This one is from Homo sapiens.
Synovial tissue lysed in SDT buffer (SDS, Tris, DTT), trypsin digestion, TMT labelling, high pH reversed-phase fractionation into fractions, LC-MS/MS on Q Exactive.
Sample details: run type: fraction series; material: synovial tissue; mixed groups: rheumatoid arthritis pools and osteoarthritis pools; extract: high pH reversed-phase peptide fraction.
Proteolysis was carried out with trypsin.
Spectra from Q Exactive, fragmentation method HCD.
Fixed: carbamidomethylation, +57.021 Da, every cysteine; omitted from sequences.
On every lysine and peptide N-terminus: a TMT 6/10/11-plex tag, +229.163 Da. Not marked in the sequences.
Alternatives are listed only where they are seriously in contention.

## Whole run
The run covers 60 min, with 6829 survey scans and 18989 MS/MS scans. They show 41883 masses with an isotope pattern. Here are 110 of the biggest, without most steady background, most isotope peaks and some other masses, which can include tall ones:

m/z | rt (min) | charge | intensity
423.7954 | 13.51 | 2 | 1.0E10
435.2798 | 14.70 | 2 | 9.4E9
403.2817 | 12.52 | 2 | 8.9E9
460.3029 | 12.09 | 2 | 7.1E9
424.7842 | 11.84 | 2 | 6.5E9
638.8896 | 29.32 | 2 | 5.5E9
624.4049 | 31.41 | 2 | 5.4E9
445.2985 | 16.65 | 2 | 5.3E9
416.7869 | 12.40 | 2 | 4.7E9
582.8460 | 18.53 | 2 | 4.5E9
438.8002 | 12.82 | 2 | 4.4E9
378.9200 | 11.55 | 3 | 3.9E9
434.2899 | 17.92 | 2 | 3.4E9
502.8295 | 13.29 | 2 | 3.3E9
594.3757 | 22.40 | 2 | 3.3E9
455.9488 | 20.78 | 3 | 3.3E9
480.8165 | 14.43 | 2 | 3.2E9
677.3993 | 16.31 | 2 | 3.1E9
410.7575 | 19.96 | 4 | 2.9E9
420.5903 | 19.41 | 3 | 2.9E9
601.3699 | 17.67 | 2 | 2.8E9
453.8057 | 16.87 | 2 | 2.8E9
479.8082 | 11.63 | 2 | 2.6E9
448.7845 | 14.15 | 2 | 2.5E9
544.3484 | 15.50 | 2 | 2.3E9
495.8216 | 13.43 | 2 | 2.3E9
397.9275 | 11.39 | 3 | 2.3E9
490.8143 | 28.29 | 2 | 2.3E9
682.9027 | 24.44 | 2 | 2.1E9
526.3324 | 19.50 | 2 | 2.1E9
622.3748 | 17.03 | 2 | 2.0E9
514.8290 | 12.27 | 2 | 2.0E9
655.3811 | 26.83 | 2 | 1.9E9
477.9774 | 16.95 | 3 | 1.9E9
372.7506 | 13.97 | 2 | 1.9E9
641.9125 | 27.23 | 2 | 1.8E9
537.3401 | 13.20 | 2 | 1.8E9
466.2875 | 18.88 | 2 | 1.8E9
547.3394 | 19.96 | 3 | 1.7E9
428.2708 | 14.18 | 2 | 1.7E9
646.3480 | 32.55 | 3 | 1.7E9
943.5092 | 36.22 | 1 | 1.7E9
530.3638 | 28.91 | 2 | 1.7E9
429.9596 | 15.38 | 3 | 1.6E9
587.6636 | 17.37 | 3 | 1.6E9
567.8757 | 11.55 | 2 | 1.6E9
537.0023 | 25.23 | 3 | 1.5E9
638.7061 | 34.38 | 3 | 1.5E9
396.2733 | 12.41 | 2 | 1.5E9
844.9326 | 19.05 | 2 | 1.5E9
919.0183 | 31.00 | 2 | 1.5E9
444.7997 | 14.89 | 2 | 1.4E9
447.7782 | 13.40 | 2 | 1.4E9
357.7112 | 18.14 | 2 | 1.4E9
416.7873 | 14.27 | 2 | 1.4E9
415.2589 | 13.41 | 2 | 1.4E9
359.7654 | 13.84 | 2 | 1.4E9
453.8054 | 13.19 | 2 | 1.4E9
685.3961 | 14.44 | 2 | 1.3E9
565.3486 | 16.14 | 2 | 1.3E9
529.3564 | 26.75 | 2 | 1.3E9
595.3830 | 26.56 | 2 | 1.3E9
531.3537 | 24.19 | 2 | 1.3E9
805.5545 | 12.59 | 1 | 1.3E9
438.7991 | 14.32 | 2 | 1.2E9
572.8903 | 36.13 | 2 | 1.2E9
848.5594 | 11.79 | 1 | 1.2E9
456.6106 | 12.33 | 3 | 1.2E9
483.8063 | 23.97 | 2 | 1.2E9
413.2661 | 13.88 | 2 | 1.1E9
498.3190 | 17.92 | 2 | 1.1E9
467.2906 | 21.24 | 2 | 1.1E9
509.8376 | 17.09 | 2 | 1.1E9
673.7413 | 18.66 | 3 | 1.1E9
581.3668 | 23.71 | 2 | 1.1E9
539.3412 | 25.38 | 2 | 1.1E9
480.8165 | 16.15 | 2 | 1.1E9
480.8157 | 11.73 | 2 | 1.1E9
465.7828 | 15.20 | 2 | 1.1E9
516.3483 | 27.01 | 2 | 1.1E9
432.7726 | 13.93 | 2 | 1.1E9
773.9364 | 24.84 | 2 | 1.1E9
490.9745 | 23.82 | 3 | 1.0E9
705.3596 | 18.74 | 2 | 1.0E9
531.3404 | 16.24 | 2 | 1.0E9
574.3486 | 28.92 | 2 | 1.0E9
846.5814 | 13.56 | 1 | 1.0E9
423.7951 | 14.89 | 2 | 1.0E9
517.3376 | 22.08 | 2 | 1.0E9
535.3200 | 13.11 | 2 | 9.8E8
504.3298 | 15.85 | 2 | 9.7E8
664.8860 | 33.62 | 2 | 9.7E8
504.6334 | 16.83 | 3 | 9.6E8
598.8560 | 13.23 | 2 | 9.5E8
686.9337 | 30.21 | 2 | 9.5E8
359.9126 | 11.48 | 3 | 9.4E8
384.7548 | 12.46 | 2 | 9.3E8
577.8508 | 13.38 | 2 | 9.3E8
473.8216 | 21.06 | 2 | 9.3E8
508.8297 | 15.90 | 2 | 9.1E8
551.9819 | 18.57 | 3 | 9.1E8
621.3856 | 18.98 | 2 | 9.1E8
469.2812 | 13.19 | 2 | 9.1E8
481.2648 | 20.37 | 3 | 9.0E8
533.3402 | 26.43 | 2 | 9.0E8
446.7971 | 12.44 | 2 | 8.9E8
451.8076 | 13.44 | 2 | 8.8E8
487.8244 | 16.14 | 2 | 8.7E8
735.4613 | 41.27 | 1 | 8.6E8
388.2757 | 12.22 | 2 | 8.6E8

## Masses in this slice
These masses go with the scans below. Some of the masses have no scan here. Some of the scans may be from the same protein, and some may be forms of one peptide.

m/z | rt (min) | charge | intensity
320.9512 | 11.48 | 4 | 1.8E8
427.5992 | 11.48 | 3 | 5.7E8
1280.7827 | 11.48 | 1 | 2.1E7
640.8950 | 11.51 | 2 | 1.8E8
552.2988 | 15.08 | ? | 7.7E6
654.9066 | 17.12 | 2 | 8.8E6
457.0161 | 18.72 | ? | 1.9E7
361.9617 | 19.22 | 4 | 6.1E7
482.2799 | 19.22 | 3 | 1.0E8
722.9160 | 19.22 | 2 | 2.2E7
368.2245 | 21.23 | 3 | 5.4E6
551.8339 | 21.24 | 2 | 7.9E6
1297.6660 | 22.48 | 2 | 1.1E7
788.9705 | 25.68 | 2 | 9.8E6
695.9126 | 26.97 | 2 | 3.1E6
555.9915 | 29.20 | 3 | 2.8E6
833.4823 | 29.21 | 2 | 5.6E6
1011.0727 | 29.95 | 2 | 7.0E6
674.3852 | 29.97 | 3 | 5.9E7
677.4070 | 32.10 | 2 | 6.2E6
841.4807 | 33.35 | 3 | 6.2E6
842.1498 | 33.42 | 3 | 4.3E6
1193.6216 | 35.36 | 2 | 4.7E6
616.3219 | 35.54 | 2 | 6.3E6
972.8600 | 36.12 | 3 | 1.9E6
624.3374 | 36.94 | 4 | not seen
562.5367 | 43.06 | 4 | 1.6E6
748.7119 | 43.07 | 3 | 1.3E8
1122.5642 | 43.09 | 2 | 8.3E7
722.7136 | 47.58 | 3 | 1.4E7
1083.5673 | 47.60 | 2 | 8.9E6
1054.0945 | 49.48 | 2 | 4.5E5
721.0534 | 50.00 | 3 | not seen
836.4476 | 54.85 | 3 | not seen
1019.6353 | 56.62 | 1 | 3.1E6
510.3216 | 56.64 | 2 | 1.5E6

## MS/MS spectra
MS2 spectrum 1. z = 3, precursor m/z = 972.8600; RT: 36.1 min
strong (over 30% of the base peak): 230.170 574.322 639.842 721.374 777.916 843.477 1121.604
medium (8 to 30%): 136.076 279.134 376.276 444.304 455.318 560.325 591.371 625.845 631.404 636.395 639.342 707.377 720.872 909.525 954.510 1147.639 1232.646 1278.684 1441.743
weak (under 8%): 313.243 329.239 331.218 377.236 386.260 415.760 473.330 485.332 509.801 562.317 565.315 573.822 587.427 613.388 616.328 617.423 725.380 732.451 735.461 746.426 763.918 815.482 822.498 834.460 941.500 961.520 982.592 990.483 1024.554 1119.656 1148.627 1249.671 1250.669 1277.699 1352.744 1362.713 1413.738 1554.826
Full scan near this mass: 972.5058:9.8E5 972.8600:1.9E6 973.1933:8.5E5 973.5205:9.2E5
Likeliest peptide: KGGETSEMYLIQPDSSVKPY
Confidence in the match: very strong
Competing matches: nothing close
Labelled peaks:
136.08: imm. Y
230.17: cleaved tag
279.13: y_2
415.76: b_4++
455.32: KP internal
509.80: b_6++
565.32: b_7-H2O++
574.32: b_7++
587.43: b_1
616.33: y_9-H2O++
636.40: y_3
639.84: b_8++
721.37: b_9++
735.46: y_4
777.92: b_10++
822.50: y_5
834.46: b_11++
843.48: PDSSVK internal
909.53: y_6
1024.55: y_7
1121.60: y_8
1147.64: b_7
1232.65: y_9-NH3
1249.67: y_9
1250.67: y_9 isotope
1278.68: b_8
1413.74: a_9
1441.74: b_9
1554.83: b_10

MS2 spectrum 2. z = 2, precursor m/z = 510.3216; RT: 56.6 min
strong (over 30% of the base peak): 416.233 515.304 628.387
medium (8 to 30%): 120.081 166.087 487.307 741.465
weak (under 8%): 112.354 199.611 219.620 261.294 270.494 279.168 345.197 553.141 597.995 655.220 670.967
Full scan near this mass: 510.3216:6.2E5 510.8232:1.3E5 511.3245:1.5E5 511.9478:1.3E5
Likeliest peptide: DAVLLLF
Confidence in the match: very strong
Competing matches: nothing close
Labelled peaks:
120.08: imm. F
166.09: y_1
279.17: y_2
345.20: b_1
416.23: b_2
487.31: a_3
515.30: b_3
628.39: b_4
741.47: b_5

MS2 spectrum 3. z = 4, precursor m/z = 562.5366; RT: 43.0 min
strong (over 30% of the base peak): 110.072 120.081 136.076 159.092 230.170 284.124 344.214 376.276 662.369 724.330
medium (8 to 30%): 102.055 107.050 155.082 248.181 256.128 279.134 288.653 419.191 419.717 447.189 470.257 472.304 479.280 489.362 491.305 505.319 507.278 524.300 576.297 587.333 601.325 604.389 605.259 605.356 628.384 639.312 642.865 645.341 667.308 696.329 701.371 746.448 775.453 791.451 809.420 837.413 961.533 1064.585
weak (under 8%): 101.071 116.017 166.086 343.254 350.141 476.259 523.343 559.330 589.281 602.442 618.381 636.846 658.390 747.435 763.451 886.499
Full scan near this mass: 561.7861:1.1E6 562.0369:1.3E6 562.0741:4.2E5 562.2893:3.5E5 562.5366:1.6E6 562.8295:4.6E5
Likeliest peptide: NYCGLPGEYWLGNDK picked at isotope +3
Confidence in the match: very strong
Competing matches: nothing close
Labelled peaks:
102.06: imm. E
136.08: imm. Y
155.08: PG internal
159.09: imm. W
230.17: cleaved tag
284.12: PGE internal
344.21: b_1
376.28: y_1
447.19: PGEY internal
479.28: a_2
491.31: y_2
507.28: b_2
587.33: y_3-H2O
639.31: a_3
645.34: y_4-NH3
662.37: y_4
667.31: b_3
724.33: b_4
775.45: y_5
809.42: a_5
837.41: b_5
961.53: y_6

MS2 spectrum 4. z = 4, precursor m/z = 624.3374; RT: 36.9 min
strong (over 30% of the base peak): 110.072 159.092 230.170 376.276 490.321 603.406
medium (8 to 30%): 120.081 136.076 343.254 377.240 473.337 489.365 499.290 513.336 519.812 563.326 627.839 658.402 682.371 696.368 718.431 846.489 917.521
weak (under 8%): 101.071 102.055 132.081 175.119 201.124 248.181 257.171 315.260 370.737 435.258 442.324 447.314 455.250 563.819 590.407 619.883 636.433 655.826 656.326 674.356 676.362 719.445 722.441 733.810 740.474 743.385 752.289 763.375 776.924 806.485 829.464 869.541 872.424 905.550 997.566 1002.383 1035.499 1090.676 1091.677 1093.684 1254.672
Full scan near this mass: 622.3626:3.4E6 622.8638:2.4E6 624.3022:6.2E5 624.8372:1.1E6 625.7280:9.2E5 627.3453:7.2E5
Likeliest peptide: FLIHEQQEHWAQDLNK
Confidence in the match: very strong
Competing matches: nothing close
Labelled peaks:
101.07: imm. Q
102.06: imm. E
110.07: imm. H
120.08: imm. F
159.09: imm. W
230.17: cleaved tag
370.74: b_4++
376.28: y_1
377.24: b_1
435.26: b_5++
490.32: b_2
499.29: b_6++
603.41: b_3
627.84: b_8++
696.37: b_9++
718.43: y_4
740.47: b_4
829.46: y_5-NH3
846.49: y_5
917.52: y_6
997.57: b_6
1254.67: b_8

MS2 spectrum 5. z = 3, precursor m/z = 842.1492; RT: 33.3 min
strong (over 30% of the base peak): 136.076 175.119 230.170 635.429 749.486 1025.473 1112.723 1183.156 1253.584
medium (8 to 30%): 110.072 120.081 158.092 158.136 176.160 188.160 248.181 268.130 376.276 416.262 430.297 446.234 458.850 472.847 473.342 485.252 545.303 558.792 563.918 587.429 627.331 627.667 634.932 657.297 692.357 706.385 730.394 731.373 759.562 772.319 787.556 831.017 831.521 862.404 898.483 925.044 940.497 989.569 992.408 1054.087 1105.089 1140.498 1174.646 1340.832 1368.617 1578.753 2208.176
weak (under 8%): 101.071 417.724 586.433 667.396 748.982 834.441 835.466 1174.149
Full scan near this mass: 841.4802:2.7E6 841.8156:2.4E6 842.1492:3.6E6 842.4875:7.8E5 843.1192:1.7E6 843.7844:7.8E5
Likeliest peptide: KKPLDIDYMGEEQLR picked at isotope +2
Confidence in the match: very strong
Competing matches: nothing close
Labelled peaks:
101.07: imm. Q
136.08: imm. Y
158.09: y_1-NH3
175.12: y_1
230.17: cleaved tag
416.26: y_3
472.85: b_2++
545.30: y_4
587.43: b_1
635.43: b_5++
731.37: y_6
749.49: b_7++
831.02: b_8++
831.52: b_8++ isotope
862.40: y_7
925.04: b_10++
989.57: b_11++
1025.47: y_8
1054.09: b_12++
1140.50: y_9
1253.58: y_10
1368.62: y_11
1578.75: y_13

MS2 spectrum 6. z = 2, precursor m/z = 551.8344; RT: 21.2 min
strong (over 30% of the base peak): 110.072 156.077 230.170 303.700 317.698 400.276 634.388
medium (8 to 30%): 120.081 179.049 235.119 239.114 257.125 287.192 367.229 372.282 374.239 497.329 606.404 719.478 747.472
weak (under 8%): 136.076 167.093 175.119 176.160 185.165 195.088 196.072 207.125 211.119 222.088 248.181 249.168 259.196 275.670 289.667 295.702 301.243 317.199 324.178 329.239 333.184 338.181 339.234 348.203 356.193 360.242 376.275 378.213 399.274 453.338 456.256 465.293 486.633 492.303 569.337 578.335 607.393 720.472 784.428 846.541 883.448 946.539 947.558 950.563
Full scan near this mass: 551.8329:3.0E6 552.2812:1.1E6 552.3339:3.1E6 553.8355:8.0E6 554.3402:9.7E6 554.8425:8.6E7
Likeliest peptide: GIPHLVTH
Confidence in the match: very strong
Competing matches: nothing close
Labelled peaks:
110.07: imm. H
156.08: y_1
207.13: PH-CO internal
230.17: cleaved tag
235.12: PH internal
239.11: y_2-H2O
257.13: y_2
259.20: a_1
287.19: b_1
317.70: b_4++
338.18: y_3-H2O
348.20: IPH internal
356.19: y_3
372.28: a_2
374.24: b_5++
400.28: b_2
465.29: b_7-H2O++
497.33: b_3
634.39: b_4
719.48: a_5
747.47: b_5
846.54: b_6

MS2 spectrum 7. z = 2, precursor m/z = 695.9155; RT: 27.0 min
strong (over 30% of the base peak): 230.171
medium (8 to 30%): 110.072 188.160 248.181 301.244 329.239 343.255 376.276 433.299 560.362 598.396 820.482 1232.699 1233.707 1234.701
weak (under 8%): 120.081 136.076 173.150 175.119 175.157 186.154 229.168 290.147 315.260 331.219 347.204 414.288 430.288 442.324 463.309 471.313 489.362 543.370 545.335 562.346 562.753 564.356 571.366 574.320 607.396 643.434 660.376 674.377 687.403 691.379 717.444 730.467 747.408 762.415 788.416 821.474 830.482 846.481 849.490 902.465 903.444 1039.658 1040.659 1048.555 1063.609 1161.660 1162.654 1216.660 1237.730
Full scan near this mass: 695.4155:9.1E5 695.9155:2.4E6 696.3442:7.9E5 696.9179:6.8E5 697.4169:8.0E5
Likeliest peptide: LAMENNIK
Confidence in the match: strong
Competing matches: nothing close
Labelled peaks:
230.17: cleaved tag
315.26: a_1
343.26: b_1
376.28: y_1
414.29: b_2
489.36: y_2
545.34: b_3
674.38: b_4
687.40: precursor-NH3++
717.44: y_4
788.42: b_5
846.48: y_5
902.47: b_6
1048.56: y_7

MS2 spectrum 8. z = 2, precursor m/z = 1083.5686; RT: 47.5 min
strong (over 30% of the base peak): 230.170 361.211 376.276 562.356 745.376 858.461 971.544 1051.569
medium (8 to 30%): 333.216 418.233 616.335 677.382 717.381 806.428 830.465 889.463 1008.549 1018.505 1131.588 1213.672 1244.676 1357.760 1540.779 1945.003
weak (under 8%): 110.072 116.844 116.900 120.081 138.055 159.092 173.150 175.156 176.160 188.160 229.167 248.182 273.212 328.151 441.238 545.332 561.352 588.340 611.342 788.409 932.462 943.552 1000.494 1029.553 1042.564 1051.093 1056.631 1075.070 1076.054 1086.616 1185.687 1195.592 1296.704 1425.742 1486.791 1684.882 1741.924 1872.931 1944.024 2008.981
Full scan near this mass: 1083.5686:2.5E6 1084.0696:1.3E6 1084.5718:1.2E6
Likeliest peptide: MGPTELLIEM[Oxidation]EDWK
Confidence in the match: very strong
Competing matches: nothing close
Labelled peaks:
159.09: imm. W
230.17: cleaved tag
328.15: PTE internal
333.22: a_1
361.21: b_1
376.28: y_1
418.23: b_2
441.24: PTEL internal
545.33: y_2-NH3
562.36: y_2
588.34: a_4
616.34: b_4
677.38: y_3
717.38: a_5
745.38: b_5
788.41: y_4-H2O
806.43: y_4
830.47: a_6
858.46: b_6
889.46: y_5-CH4SO
943.55: a_7
971.54: b_7
1018.51: y_6-CH4SO
1051.57: precursor-CH4SO++
1131.59: y_7-CH4SO
1195.59: y_7
1213.67: b_9
1244.68: y_8-CH4SO
1296.70: b_10-CH4SO
1357.76: y_9-CH4SO
1540.78: b_12-CH4SO
1741.92: y_13-CH4SO

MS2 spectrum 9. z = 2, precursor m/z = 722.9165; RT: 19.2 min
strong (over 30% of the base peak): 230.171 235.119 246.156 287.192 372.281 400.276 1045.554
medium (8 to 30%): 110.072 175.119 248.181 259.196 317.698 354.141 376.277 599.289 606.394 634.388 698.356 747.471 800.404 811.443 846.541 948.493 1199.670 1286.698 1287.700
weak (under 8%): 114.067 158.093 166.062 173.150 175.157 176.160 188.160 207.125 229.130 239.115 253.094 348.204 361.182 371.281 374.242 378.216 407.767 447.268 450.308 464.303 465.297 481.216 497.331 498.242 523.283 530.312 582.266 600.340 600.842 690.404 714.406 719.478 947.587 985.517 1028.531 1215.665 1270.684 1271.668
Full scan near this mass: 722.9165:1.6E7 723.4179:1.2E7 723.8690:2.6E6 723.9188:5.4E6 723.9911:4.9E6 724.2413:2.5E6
Against scan 6, the neutral mass is about 342.16 Da heavier. Shared peaks include that scan's b_1, b_2, b_3, b_4, b_5, b_5++ and b_6. Moved by the same mass: that scan's y_1 to 498.24 (y_4 here), y_2 to 599.29 (y_5 here), y_3 to 698.36 (y_6 here).
Likeliest peptide: GIPHLVTHDAR
Confidence in the match: very strong
Competing matches: nothing close
Labelled peaks:
110.07: imm. H
158.09: y_1-NH3
175.12: y_1
207.13: PH-CO internal
229.13: y_2-NH3
230.17: cleaved tag
235.12: PH internal
239.12: TH internal
246.16: y_2
253.09: HD internal
259.20: a_1
287.19: b_1
348.20: IPH internal
354.14: THD internal
361.18: y_3
372.28: a_2
374.24: b_5++
400.28: b_2
447.27: PHLV internal
465.30: b_7-H2O++
481.22: y_4-NH3
497.33: b_3
498.24: y_4
523.28: y_9++
582.27: y_5-NH3
599.29: y_5
600.34: b_9++
606.39: a_4
634.39: b_4
698.36: y_6
714.41: precursor-NH3++
719.48: a_5
747.47: b_5
811.44: y_7
846.54: b_6
947.59: b_7
948.49: y_8
1028.53: y_9-NH3
1045.55: y_9
1199.67: b_9

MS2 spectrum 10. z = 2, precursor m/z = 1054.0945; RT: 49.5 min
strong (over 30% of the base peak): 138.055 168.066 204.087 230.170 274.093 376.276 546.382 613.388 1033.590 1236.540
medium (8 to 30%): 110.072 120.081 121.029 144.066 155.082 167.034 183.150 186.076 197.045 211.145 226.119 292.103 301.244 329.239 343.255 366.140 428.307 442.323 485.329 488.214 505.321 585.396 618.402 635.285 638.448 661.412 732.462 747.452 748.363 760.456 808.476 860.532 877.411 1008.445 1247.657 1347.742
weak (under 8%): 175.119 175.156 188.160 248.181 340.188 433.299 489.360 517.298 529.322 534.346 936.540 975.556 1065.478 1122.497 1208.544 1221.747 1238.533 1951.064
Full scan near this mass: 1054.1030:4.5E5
Likeliest peptide: VVGQFPFQDIELEK
Confidence in the match: very strong
Competing matches: nothing close
Labelled peaks:
120.08: imm. F
230.17: cleaved tag
301.24: a_1
329.24: b_1
376.28: y_1
428.31: b_2
485.33: b_3
488.21: PFQD internal
505.32: y_2
585.40: a_4
613.39: b_4
618.40: y_3
732.46: a_5
747.45: y_4
760.46: b_5
860.53: y_5
975.56: y_6
1247.66: b_9
1347.74: y_9

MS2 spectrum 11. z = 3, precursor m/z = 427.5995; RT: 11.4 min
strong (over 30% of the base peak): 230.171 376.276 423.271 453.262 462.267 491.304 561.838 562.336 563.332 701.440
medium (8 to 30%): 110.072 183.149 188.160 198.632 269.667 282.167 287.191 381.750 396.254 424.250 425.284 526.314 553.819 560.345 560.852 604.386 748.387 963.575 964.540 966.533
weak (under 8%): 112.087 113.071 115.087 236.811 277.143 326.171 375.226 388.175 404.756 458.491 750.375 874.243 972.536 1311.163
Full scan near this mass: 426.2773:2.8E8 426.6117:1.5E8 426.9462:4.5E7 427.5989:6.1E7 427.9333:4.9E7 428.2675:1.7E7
Likeliest peptide: GHRPLDK
Confidence in the match: very strong
Competing matches: nothing close
Labelled peaks:
110.07: imm. H
112.09: imm. R-NH3
230.17: cleaved tag
282.17: b_3-NH3++
287.19: b_1
326.17: PLD internal
376.28: y_1
396.25: a_2
424.25: b_2
453.26: b_6++
491.30: y_2
562.34: b_3-H2O
604.39: y_3
701.44: y_4

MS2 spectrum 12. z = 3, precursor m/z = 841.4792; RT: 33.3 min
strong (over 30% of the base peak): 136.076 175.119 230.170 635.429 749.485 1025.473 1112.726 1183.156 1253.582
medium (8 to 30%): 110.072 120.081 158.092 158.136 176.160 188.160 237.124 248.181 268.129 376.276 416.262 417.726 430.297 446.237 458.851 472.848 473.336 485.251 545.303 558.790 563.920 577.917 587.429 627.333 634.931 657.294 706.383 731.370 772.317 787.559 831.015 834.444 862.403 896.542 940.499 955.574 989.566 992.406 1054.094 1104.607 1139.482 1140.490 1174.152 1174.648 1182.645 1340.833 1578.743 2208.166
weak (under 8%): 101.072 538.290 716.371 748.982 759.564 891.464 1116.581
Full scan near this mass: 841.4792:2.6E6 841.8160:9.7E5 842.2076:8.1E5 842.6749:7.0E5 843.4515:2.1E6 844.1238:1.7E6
Likeliest peptide: KKPLDIDYMGEEQLR
Confidence in the match: very strong
Competing matches: nothing close
Labelled peaks:
101.07: imm. Q
136.08: imm. Y
158.09: y_1-NH3
175.12: y_1
230.17: cleaved tag
416.26: y_3
472.85: b_2++
545.30: y_4
577.92: b_4++
587.43: b_1
635.43: b_5++
731.37: y_6
749.49: b_7++
831.02: b_8++
862.40: y_7
896.54: b_9++
989.57: b_11++
1025.47: y_8
1054.09: b_12++
1140.49: y_9
1174.65: b_14++
1253.58: y_10
1578.74: y_13

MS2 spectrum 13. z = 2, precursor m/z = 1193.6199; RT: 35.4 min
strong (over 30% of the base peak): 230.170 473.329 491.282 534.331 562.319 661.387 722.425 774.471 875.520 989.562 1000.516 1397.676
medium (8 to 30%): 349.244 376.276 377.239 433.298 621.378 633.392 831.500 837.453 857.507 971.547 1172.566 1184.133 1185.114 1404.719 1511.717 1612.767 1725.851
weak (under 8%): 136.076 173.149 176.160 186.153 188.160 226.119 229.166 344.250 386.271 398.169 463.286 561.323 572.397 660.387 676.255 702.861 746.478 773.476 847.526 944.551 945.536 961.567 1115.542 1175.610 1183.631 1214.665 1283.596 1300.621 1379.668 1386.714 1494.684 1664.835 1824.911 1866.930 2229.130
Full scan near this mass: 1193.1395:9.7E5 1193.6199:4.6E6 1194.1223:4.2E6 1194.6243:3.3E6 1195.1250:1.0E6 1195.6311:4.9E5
Likeliest peptide: FNAVLTNPQGDYDTSTGK
Confidence in the match: very strong
Competing matches: nothing close
Labelled peaks:
136.08: imm. Y
226.12: PQ internal
230.17: cleaved tag
349.24: a_1
376.28: y_1
377.24: b_1
398.17: PQGD internal
433.30: y_2
463.29: a_2
491.28: b_2
562.32: b_3
621.38: y_4
633.39: a_4
661.39: b_4
676.26: PQGDYD internal
722.43: y_5
746.48: a_5
774.47: b_5
837.45: y_6
847.53: a_6
857.51: b_6-H2O
875.52: b_6
961.57: a_7
971.55: b_7-H2O
989.56: b_7
1000.52: y_7
1115.54: y_8
1172.57: y_9
1185.11: precursor-NH3++
1214.67: b_9
1283.60: y_10-NH3
1300.62: y_10
1379.67: y_11-H2O
1386.71: b_11
1397.68: y_11
1494.68: y_12-NH3
1511.72: y_12
1612.77: y_13
1725.85: y_14
1824.91: y_15

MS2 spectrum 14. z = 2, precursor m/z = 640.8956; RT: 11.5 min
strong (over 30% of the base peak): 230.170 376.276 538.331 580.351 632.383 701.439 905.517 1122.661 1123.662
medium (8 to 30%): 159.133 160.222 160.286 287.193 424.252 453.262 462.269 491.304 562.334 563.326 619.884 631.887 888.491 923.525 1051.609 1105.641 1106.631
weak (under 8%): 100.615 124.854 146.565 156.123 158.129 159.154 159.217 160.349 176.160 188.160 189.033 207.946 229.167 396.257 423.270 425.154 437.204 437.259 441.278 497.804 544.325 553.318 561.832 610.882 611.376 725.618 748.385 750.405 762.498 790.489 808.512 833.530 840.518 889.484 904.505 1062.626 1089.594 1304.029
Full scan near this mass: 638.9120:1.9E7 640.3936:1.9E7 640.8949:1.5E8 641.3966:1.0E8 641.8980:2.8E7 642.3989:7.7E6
The same neutral mass as scan 11, at another charge and at about the same time. The peaks in common include scan 11's b_1, b_2, b_6++, y_1, y_2 and y_4.
Likeliest peptide: GHRPLDK
Confidence in the match: strong
Competing matches: nothing close
Labelled peaks:
230.17: cleaved tag
287.19: b_1
376.28: y_1
396.26: a_2
424.25: b_2
453.26: b_6++
491.30: y_2
497.80: y_6++
563.33: b_3-NH3
580.35: b_3
631.89: precursor-H2O++
632.38: precursor-NH3++
701.44: y_4
762.50: a_5
790.49: b_5
840.52: y_5-NH3
888.49: b_6-NH3
905.52: b_6

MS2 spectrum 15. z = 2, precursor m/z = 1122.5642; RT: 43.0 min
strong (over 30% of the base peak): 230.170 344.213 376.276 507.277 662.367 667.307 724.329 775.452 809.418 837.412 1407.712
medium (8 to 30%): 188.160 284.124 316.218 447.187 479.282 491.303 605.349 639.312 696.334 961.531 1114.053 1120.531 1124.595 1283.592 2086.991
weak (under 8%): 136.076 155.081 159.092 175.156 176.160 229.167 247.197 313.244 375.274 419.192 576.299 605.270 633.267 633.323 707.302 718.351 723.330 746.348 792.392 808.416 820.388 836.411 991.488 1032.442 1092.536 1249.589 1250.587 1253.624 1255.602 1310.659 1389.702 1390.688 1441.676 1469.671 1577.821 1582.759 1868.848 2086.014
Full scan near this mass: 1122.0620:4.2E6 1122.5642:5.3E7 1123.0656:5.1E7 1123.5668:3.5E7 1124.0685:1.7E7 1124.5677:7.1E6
Likeliest peptide: NYCGLPGEYWLGNDK
Confidence in the match: very strong
Competing matches: nothing close
Labelled peaks:
136.08: imm. Y
155.08: PG internal
159.09: imm. W
230.17: cleaved tag
284.12: PGE internal
316.22: a_1
344.21: b_1
376.28: y_1
447.19: PGEY internal
479.28: a_2
491.30: y_2
507.28: b_2
605.35: y_3
633.27: PGEYW internal
639.31: a_3
662.37: y_4
667.31: b_3
696.33: a_4
707.30: b_4-NH3
724.33: b_4
746.35: PGEYWL internal
775.45: y_5
809.42: a_5
820.39: b_5-NH3
837.41: b_5
961.53: y_6
991.49: b_7
1092.54: a_8
1114.05: precursor-NH3++
1120.53: b_8
1124.60: y_7
1255.60: a_9
1283.59: b_9
1310.66: y_9
1389.70: y_10-H2O
1390.69: y_10-NH3
1407.71: y_10
1441.68: a_10
1469.67: b_10
1577.82: y_12
1582.76: b_11
1868.85: b_14

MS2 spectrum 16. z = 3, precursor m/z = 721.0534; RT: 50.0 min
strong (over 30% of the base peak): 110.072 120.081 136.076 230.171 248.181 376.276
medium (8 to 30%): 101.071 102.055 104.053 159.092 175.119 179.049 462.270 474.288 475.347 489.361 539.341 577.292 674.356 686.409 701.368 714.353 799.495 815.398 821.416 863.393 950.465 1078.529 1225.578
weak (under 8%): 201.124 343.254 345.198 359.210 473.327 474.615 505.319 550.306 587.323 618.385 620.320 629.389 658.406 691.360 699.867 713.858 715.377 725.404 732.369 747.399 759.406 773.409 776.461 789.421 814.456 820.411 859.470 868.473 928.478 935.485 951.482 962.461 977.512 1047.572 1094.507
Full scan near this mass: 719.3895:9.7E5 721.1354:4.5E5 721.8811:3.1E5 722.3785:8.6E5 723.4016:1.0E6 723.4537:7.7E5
Likeliest peptide: DELSFEQFHLFYK
Confidence in the match: very strong
Competing matches: nothing close
Labelled peaks:
101.07: imm. Q
102.06: imm. E
110.07: imm. H
120.08: imm. F
136.08: imm. Y
201.12: LS internal
230.17: cleaved tag
345.20: b_1
376.28: y_1
539.34: y_2
587.32: b_3
674.36: b_4
686.41: y_3
715.38: precursor-NH3+++
799.50: y_4
821.42: b_5
950.47: b_6
1078.53: b_7

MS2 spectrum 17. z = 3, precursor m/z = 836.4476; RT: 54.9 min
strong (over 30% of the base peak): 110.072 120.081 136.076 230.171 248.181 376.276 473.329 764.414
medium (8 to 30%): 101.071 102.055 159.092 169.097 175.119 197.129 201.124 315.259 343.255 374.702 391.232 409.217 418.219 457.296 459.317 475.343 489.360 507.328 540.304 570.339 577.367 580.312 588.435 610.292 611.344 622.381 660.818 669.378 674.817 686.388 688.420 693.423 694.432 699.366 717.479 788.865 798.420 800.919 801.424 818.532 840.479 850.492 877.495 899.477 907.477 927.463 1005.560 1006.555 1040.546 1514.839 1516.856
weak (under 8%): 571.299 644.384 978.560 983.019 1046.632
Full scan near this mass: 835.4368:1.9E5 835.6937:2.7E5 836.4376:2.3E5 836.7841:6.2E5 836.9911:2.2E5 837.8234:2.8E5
Likeliest peptide: IPHFGYCDEIDLTELVK
Confidence in the match: very strong
Competing matches: nothing close
Labelled peaks:
102.06: imm. E
110.07: imm. H
120.08: imm. F
136.08: imm. Y
230.17: cleaved tag
315.26: a_1
343.26: b_1
376.28: y_1
391.23: b_5++
457.30: y_6-H2O++
475.34: y_2
577.37: b_3
588.44: y_3
610.29: b_8++
674.82: b_9++
717.48: y_4
788.87: b_11++
818.53: y_5
1046.63: y_7

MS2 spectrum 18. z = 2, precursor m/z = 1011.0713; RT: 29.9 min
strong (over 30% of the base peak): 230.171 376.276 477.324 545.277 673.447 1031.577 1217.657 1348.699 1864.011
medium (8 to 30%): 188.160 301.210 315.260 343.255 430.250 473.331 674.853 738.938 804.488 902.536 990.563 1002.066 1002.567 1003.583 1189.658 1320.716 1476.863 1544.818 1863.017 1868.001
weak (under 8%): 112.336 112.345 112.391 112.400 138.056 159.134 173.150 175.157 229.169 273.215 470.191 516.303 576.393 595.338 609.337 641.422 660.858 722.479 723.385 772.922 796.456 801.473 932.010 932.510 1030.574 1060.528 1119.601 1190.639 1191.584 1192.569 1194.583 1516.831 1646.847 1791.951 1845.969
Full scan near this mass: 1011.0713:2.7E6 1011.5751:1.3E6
Likeliest peptide: AEDKEWMPVTK
Confidence in the match: very strong
Competing matches: nothing close
Labelled peaks:
230.17: cleaved tag
273.22: a_1
301.21: b_1
376.28: y_1
430.25: b_2
477.32: y_2
545.28: b_3
576.39: y_3
609.34: b_6++
673.45: y_4
674.85: b_7++
723.39: b_8++
738.94: y_8++
772.92: b_9++
796.46: y_9++
804.49: y_5
902.54: b_4
990.56: y_6
1002.07: precursor-H2O++
1002.57: precursor-NH3++
1003.58: a_5
1031.58: b_5
1119.60: y_7
1189.66: a_6
1217.66: b_6
1348.70: b_7
1476.86: y_8
1516.83: a_9
1544.82: b_9

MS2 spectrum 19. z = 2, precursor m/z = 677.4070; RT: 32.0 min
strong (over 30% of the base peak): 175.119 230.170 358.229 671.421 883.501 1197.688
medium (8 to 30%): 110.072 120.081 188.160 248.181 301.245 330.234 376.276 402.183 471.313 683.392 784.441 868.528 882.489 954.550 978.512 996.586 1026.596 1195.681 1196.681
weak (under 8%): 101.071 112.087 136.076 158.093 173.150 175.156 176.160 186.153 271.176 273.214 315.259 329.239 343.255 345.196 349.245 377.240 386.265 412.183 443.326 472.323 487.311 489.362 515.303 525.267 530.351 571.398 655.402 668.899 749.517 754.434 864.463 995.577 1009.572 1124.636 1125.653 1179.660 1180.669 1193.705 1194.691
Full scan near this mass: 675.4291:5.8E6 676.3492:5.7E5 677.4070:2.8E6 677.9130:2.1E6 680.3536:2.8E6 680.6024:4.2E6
Likeliest peptide: QLPDAQLLAR
Confidence in the match: very strong
Competing matches: nothing close
Labelled peaks:
101.07: imm. Q
112.09: imm. R-NH3
158.09: y_1-NH3
175.12: y_1
230.17: cleaved tag
330.23: a_1
358.23: b_1
412.18: PDAQ internal
471.31: b_2
472.32: y_4
525.27: PDAQL internal
655.40: a_4
668.90: precursor-NH3++
671.42: y_6
683.39: b_4
754.43: b_5
882.49: b_6
883.50: y_8
995.58: b_7
996.59: y_9

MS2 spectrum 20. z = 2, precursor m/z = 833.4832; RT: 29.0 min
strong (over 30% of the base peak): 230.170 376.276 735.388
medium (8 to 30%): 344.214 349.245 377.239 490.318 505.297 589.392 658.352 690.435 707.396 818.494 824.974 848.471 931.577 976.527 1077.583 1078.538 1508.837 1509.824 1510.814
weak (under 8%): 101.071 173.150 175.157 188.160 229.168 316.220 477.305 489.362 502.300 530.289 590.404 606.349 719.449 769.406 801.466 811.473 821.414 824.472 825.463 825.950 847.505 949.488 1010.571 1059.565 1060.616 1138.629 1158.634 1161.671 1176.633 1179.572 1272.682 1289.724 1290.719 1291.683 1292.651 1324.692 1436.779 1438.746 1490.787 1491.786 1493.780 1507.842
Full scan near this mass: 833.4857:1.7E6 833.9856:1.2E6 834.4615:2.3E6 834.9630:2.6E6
Likeliest peptide: FQTEIQTVNK
Confidence in the match: very strong
Competing matches: nothing close
Labelled peaks:
101.07: imm. Q
230.17: cleaved tag
349.25: a_1
376.28: y_1
377.24: b_1
477.31: a_2
490.32: y_2
505.30: b_2
589.39: y_3
606.35: b_3
690.44: y_4
707.40: a_4
735.39: b_4
801.47: y_5-NH3
818.49: y_5
824.47: precursor-H2O++
824.97: precursor-NH3++
848.47: b_5
931.58: y_6
976.53: b_6
1059.57: b_7-H2O
1060.62: y_7
1077.58: b_7
1158.63: b_8-H2O
1161.67: y_8
1272.68: b_9-H2O
1289.72: y_9
Likely interfering peptide: NWQYQETIK/2 at m/z 834.46, with y_2 489.36, b_2 530.29, y_3 590.40, b_3 658.35, y_4 719.45, b_4 821.41, y_5 847.51, y_6 1010.57, y_7 1138.63, b_7 1179.57, b_8 1292.65

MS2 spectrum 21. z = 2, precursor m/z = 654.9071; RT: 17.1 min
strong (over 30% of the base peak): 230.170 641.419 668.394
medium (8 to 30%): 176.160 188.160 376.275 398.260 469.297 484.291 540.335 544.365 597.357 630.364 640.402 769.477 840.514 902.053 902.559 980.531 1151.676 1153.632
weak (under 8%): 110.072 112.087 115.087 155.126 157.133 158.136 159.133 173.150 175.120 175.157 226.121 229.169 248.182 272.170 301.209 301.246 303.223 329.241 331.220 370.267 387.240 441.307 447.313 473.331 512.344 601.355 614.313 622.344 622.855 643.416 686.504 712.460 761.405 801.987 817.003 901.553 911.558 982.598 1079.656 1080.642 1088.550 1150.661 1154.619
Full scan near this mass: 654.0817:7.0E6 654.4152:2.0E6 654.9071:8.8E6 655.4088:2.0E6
Likeliest peptide: PAAAGAPPAK
Confidence in the match: very strong
Competing matches: nothing close
Labelled peaks:
226.12: GAP internal
230.17: cleaved tag
370.27: a_2
376.28: y_1
398.26: b_2
441.31: a_3
447.31: y_2
469.30: b_3
540.34: b_4
544.37: y_3
597.36: b_5
640.40: a_6
641.42: y_4
668.39: b_6
712.46: y_5
769.48: y_6
840.51: y_7
911.56: y_8
982.60: y_9

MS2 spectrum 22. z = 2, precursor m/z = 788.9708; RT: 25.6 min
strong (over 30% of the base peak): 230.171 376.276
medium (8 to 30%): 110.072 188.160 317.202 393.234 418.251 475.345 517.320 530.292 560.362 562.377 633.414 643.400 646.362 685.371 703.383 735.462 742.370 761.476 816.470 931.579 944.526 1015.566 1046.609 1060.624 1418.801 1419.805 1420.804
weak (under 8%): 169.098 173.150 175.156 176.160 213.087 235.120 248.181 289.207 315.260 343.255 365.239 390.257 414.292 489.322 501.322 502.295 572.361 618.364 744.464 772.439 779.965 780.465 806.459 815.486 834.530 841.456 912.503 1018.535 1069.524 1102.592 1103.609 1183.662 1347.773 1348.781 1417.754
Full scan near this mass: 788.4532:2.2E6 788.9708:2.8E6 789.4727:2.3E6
Likeliest peptide: STVEGIQASVK
Confidence in the match: very strong
Competing matches: nothing close
Labelled peaks:
230.17: cleaved tag
289.21: a_1
317.20: b_1
376.28: y_1
390.26: a_2
418.25: b_2
475.35: y_2
489.32: a_3
517.32: b_3
562.38: y_3
618.36: a_4
633.41: y_4
646.36: b_4
685.37: b_5-H2O
703.38: b_5
761.48: y_5
779.97: precursor-H2O++
780.47: precursor-NH3++
816.47: b_6
931.58: y_7
944.53: b_7
1015.57: b_8
1060.62: y_8
1102.59: b_9
1183.66: b_10-H2O

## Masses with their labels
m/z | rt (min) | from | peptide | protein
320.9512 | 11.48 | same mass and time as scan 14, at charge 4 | GHRPLDK | FGB
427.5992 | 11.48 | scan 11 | GHRPLDK | FGB
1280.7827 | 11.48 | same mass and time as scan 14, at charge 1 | GHRPLDK | FGB
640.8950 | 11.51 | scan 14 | GHRPLDK | FGB
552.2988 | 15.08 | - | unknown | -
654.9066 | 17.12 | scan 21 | PAAAGAPPAK | MYL6B
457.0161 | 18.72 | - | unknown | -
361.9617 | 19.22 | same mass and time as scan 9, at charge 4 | GIPHLVTHDAR | RPS4X (or a close relative)
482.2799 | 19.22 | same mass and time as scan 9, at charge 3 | GIPHLVTHDAR | RPS4X (or a close relative)
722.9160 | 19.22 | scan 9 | GIPHLVTHDAR | RPS4X (or a close relative)
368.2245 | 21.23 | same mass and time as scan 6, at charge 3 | GIPHLVTH | RPS4X (or a close relative)
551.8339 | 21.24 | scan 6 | GIPHLVTH | RPS4X (or a close relative)
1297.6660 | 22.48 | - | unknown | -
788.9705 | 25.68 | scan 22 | STVEGIQASVK | VCL
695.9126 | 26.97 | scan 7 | LAMENNIK | DBT
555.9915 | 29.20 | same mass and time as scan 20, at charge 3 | FQTEIQTVNK | DARS1
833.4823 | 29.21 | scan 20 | FQTEIQTVNK | DARS1
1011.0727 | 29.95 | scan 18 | AEDKEWMPVTK | RPS2
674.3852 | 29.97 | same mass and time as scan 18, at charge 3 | AEDKEWMPVTK | RPS2
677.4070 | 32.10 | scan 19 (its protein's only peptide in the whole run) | QLPDAQLLAR | PTGS1 (rests on one peptide)
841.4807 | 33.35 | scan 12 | KKPLDIDYMGEEQLR | TNNT1
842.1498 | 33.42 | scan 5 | KKPLDIDYMGEEQLR picked at isotope +2 | TNNT1
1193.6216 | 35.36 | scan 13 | FNAVLTNPQGDYDTSTGK | C1QC
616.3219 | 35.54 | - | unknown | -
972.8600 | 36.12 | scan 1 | KGGETSEMYLIQPDSSVKPY | FGB
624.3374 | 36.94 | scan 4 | FLIHEQQEHWAQDLNK | PLCG2
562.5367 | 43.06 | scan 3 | NYCGLPGEYWLGNDK picked at isotope +3 | FGB
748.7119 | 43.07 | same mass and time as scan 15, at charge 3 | NYCGLPGEYWLGNDK | FGB
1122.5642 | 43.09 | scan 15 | NYCGLPGEYWLGNDK | FGB
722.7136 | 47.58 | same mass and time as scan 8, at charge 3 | MGPTELLIEM[Oxidation]EDWK | FGB
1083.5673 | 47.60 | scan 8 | MGPTELLIEM[Oxidation]EDWK | FGB
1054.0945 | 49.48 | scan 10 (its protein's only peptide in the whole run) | VVGQFPFQDIELEK | EXOC6B (rests on one peptide)
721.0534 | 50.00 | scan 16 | DELSFEQFHLFYK | PLCG2
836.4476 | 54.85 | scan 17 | IPHFGYCDEIDLTELVK | DBT
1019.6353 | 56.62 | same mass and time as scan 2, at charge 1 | DAVLLLF | ARF4
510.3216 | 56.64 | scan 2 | DAVLLLF | ARF4

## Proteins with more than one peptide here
- Scans 1, 3, 8, 11, 14 and 15: 4 peptides of Fibrinogen beta chain (FGB, P02675). These scans cover residues 45-51, 247-266, 314-328 and 335-348 of its 491 residues.
- Scans 4 and 16: 2 peptides of 1-phosphatidylinositol 4,5-bisphosphate phosphodiesterase gamma-2 (PLCG2, P16885). These scans cover residues 195-207 and 249-264 of its 1265 residues.
- Scans 6 and 9: 2 peptides of Small ribosomal subunit protein eS4, X isoform (RPS4X, P62701). These scans cover residues 135-145 of its 263 residues. Each could also come from a close relative.
- Scans 7 and 17: 2 peptides of Lipoamide acyltransferase component of branched-chain alpha-keto acid dehydrogenase complex, mitochondrial (DBT, P11182). These scans cover residues 180-187 and 273-289 of its 482 residues.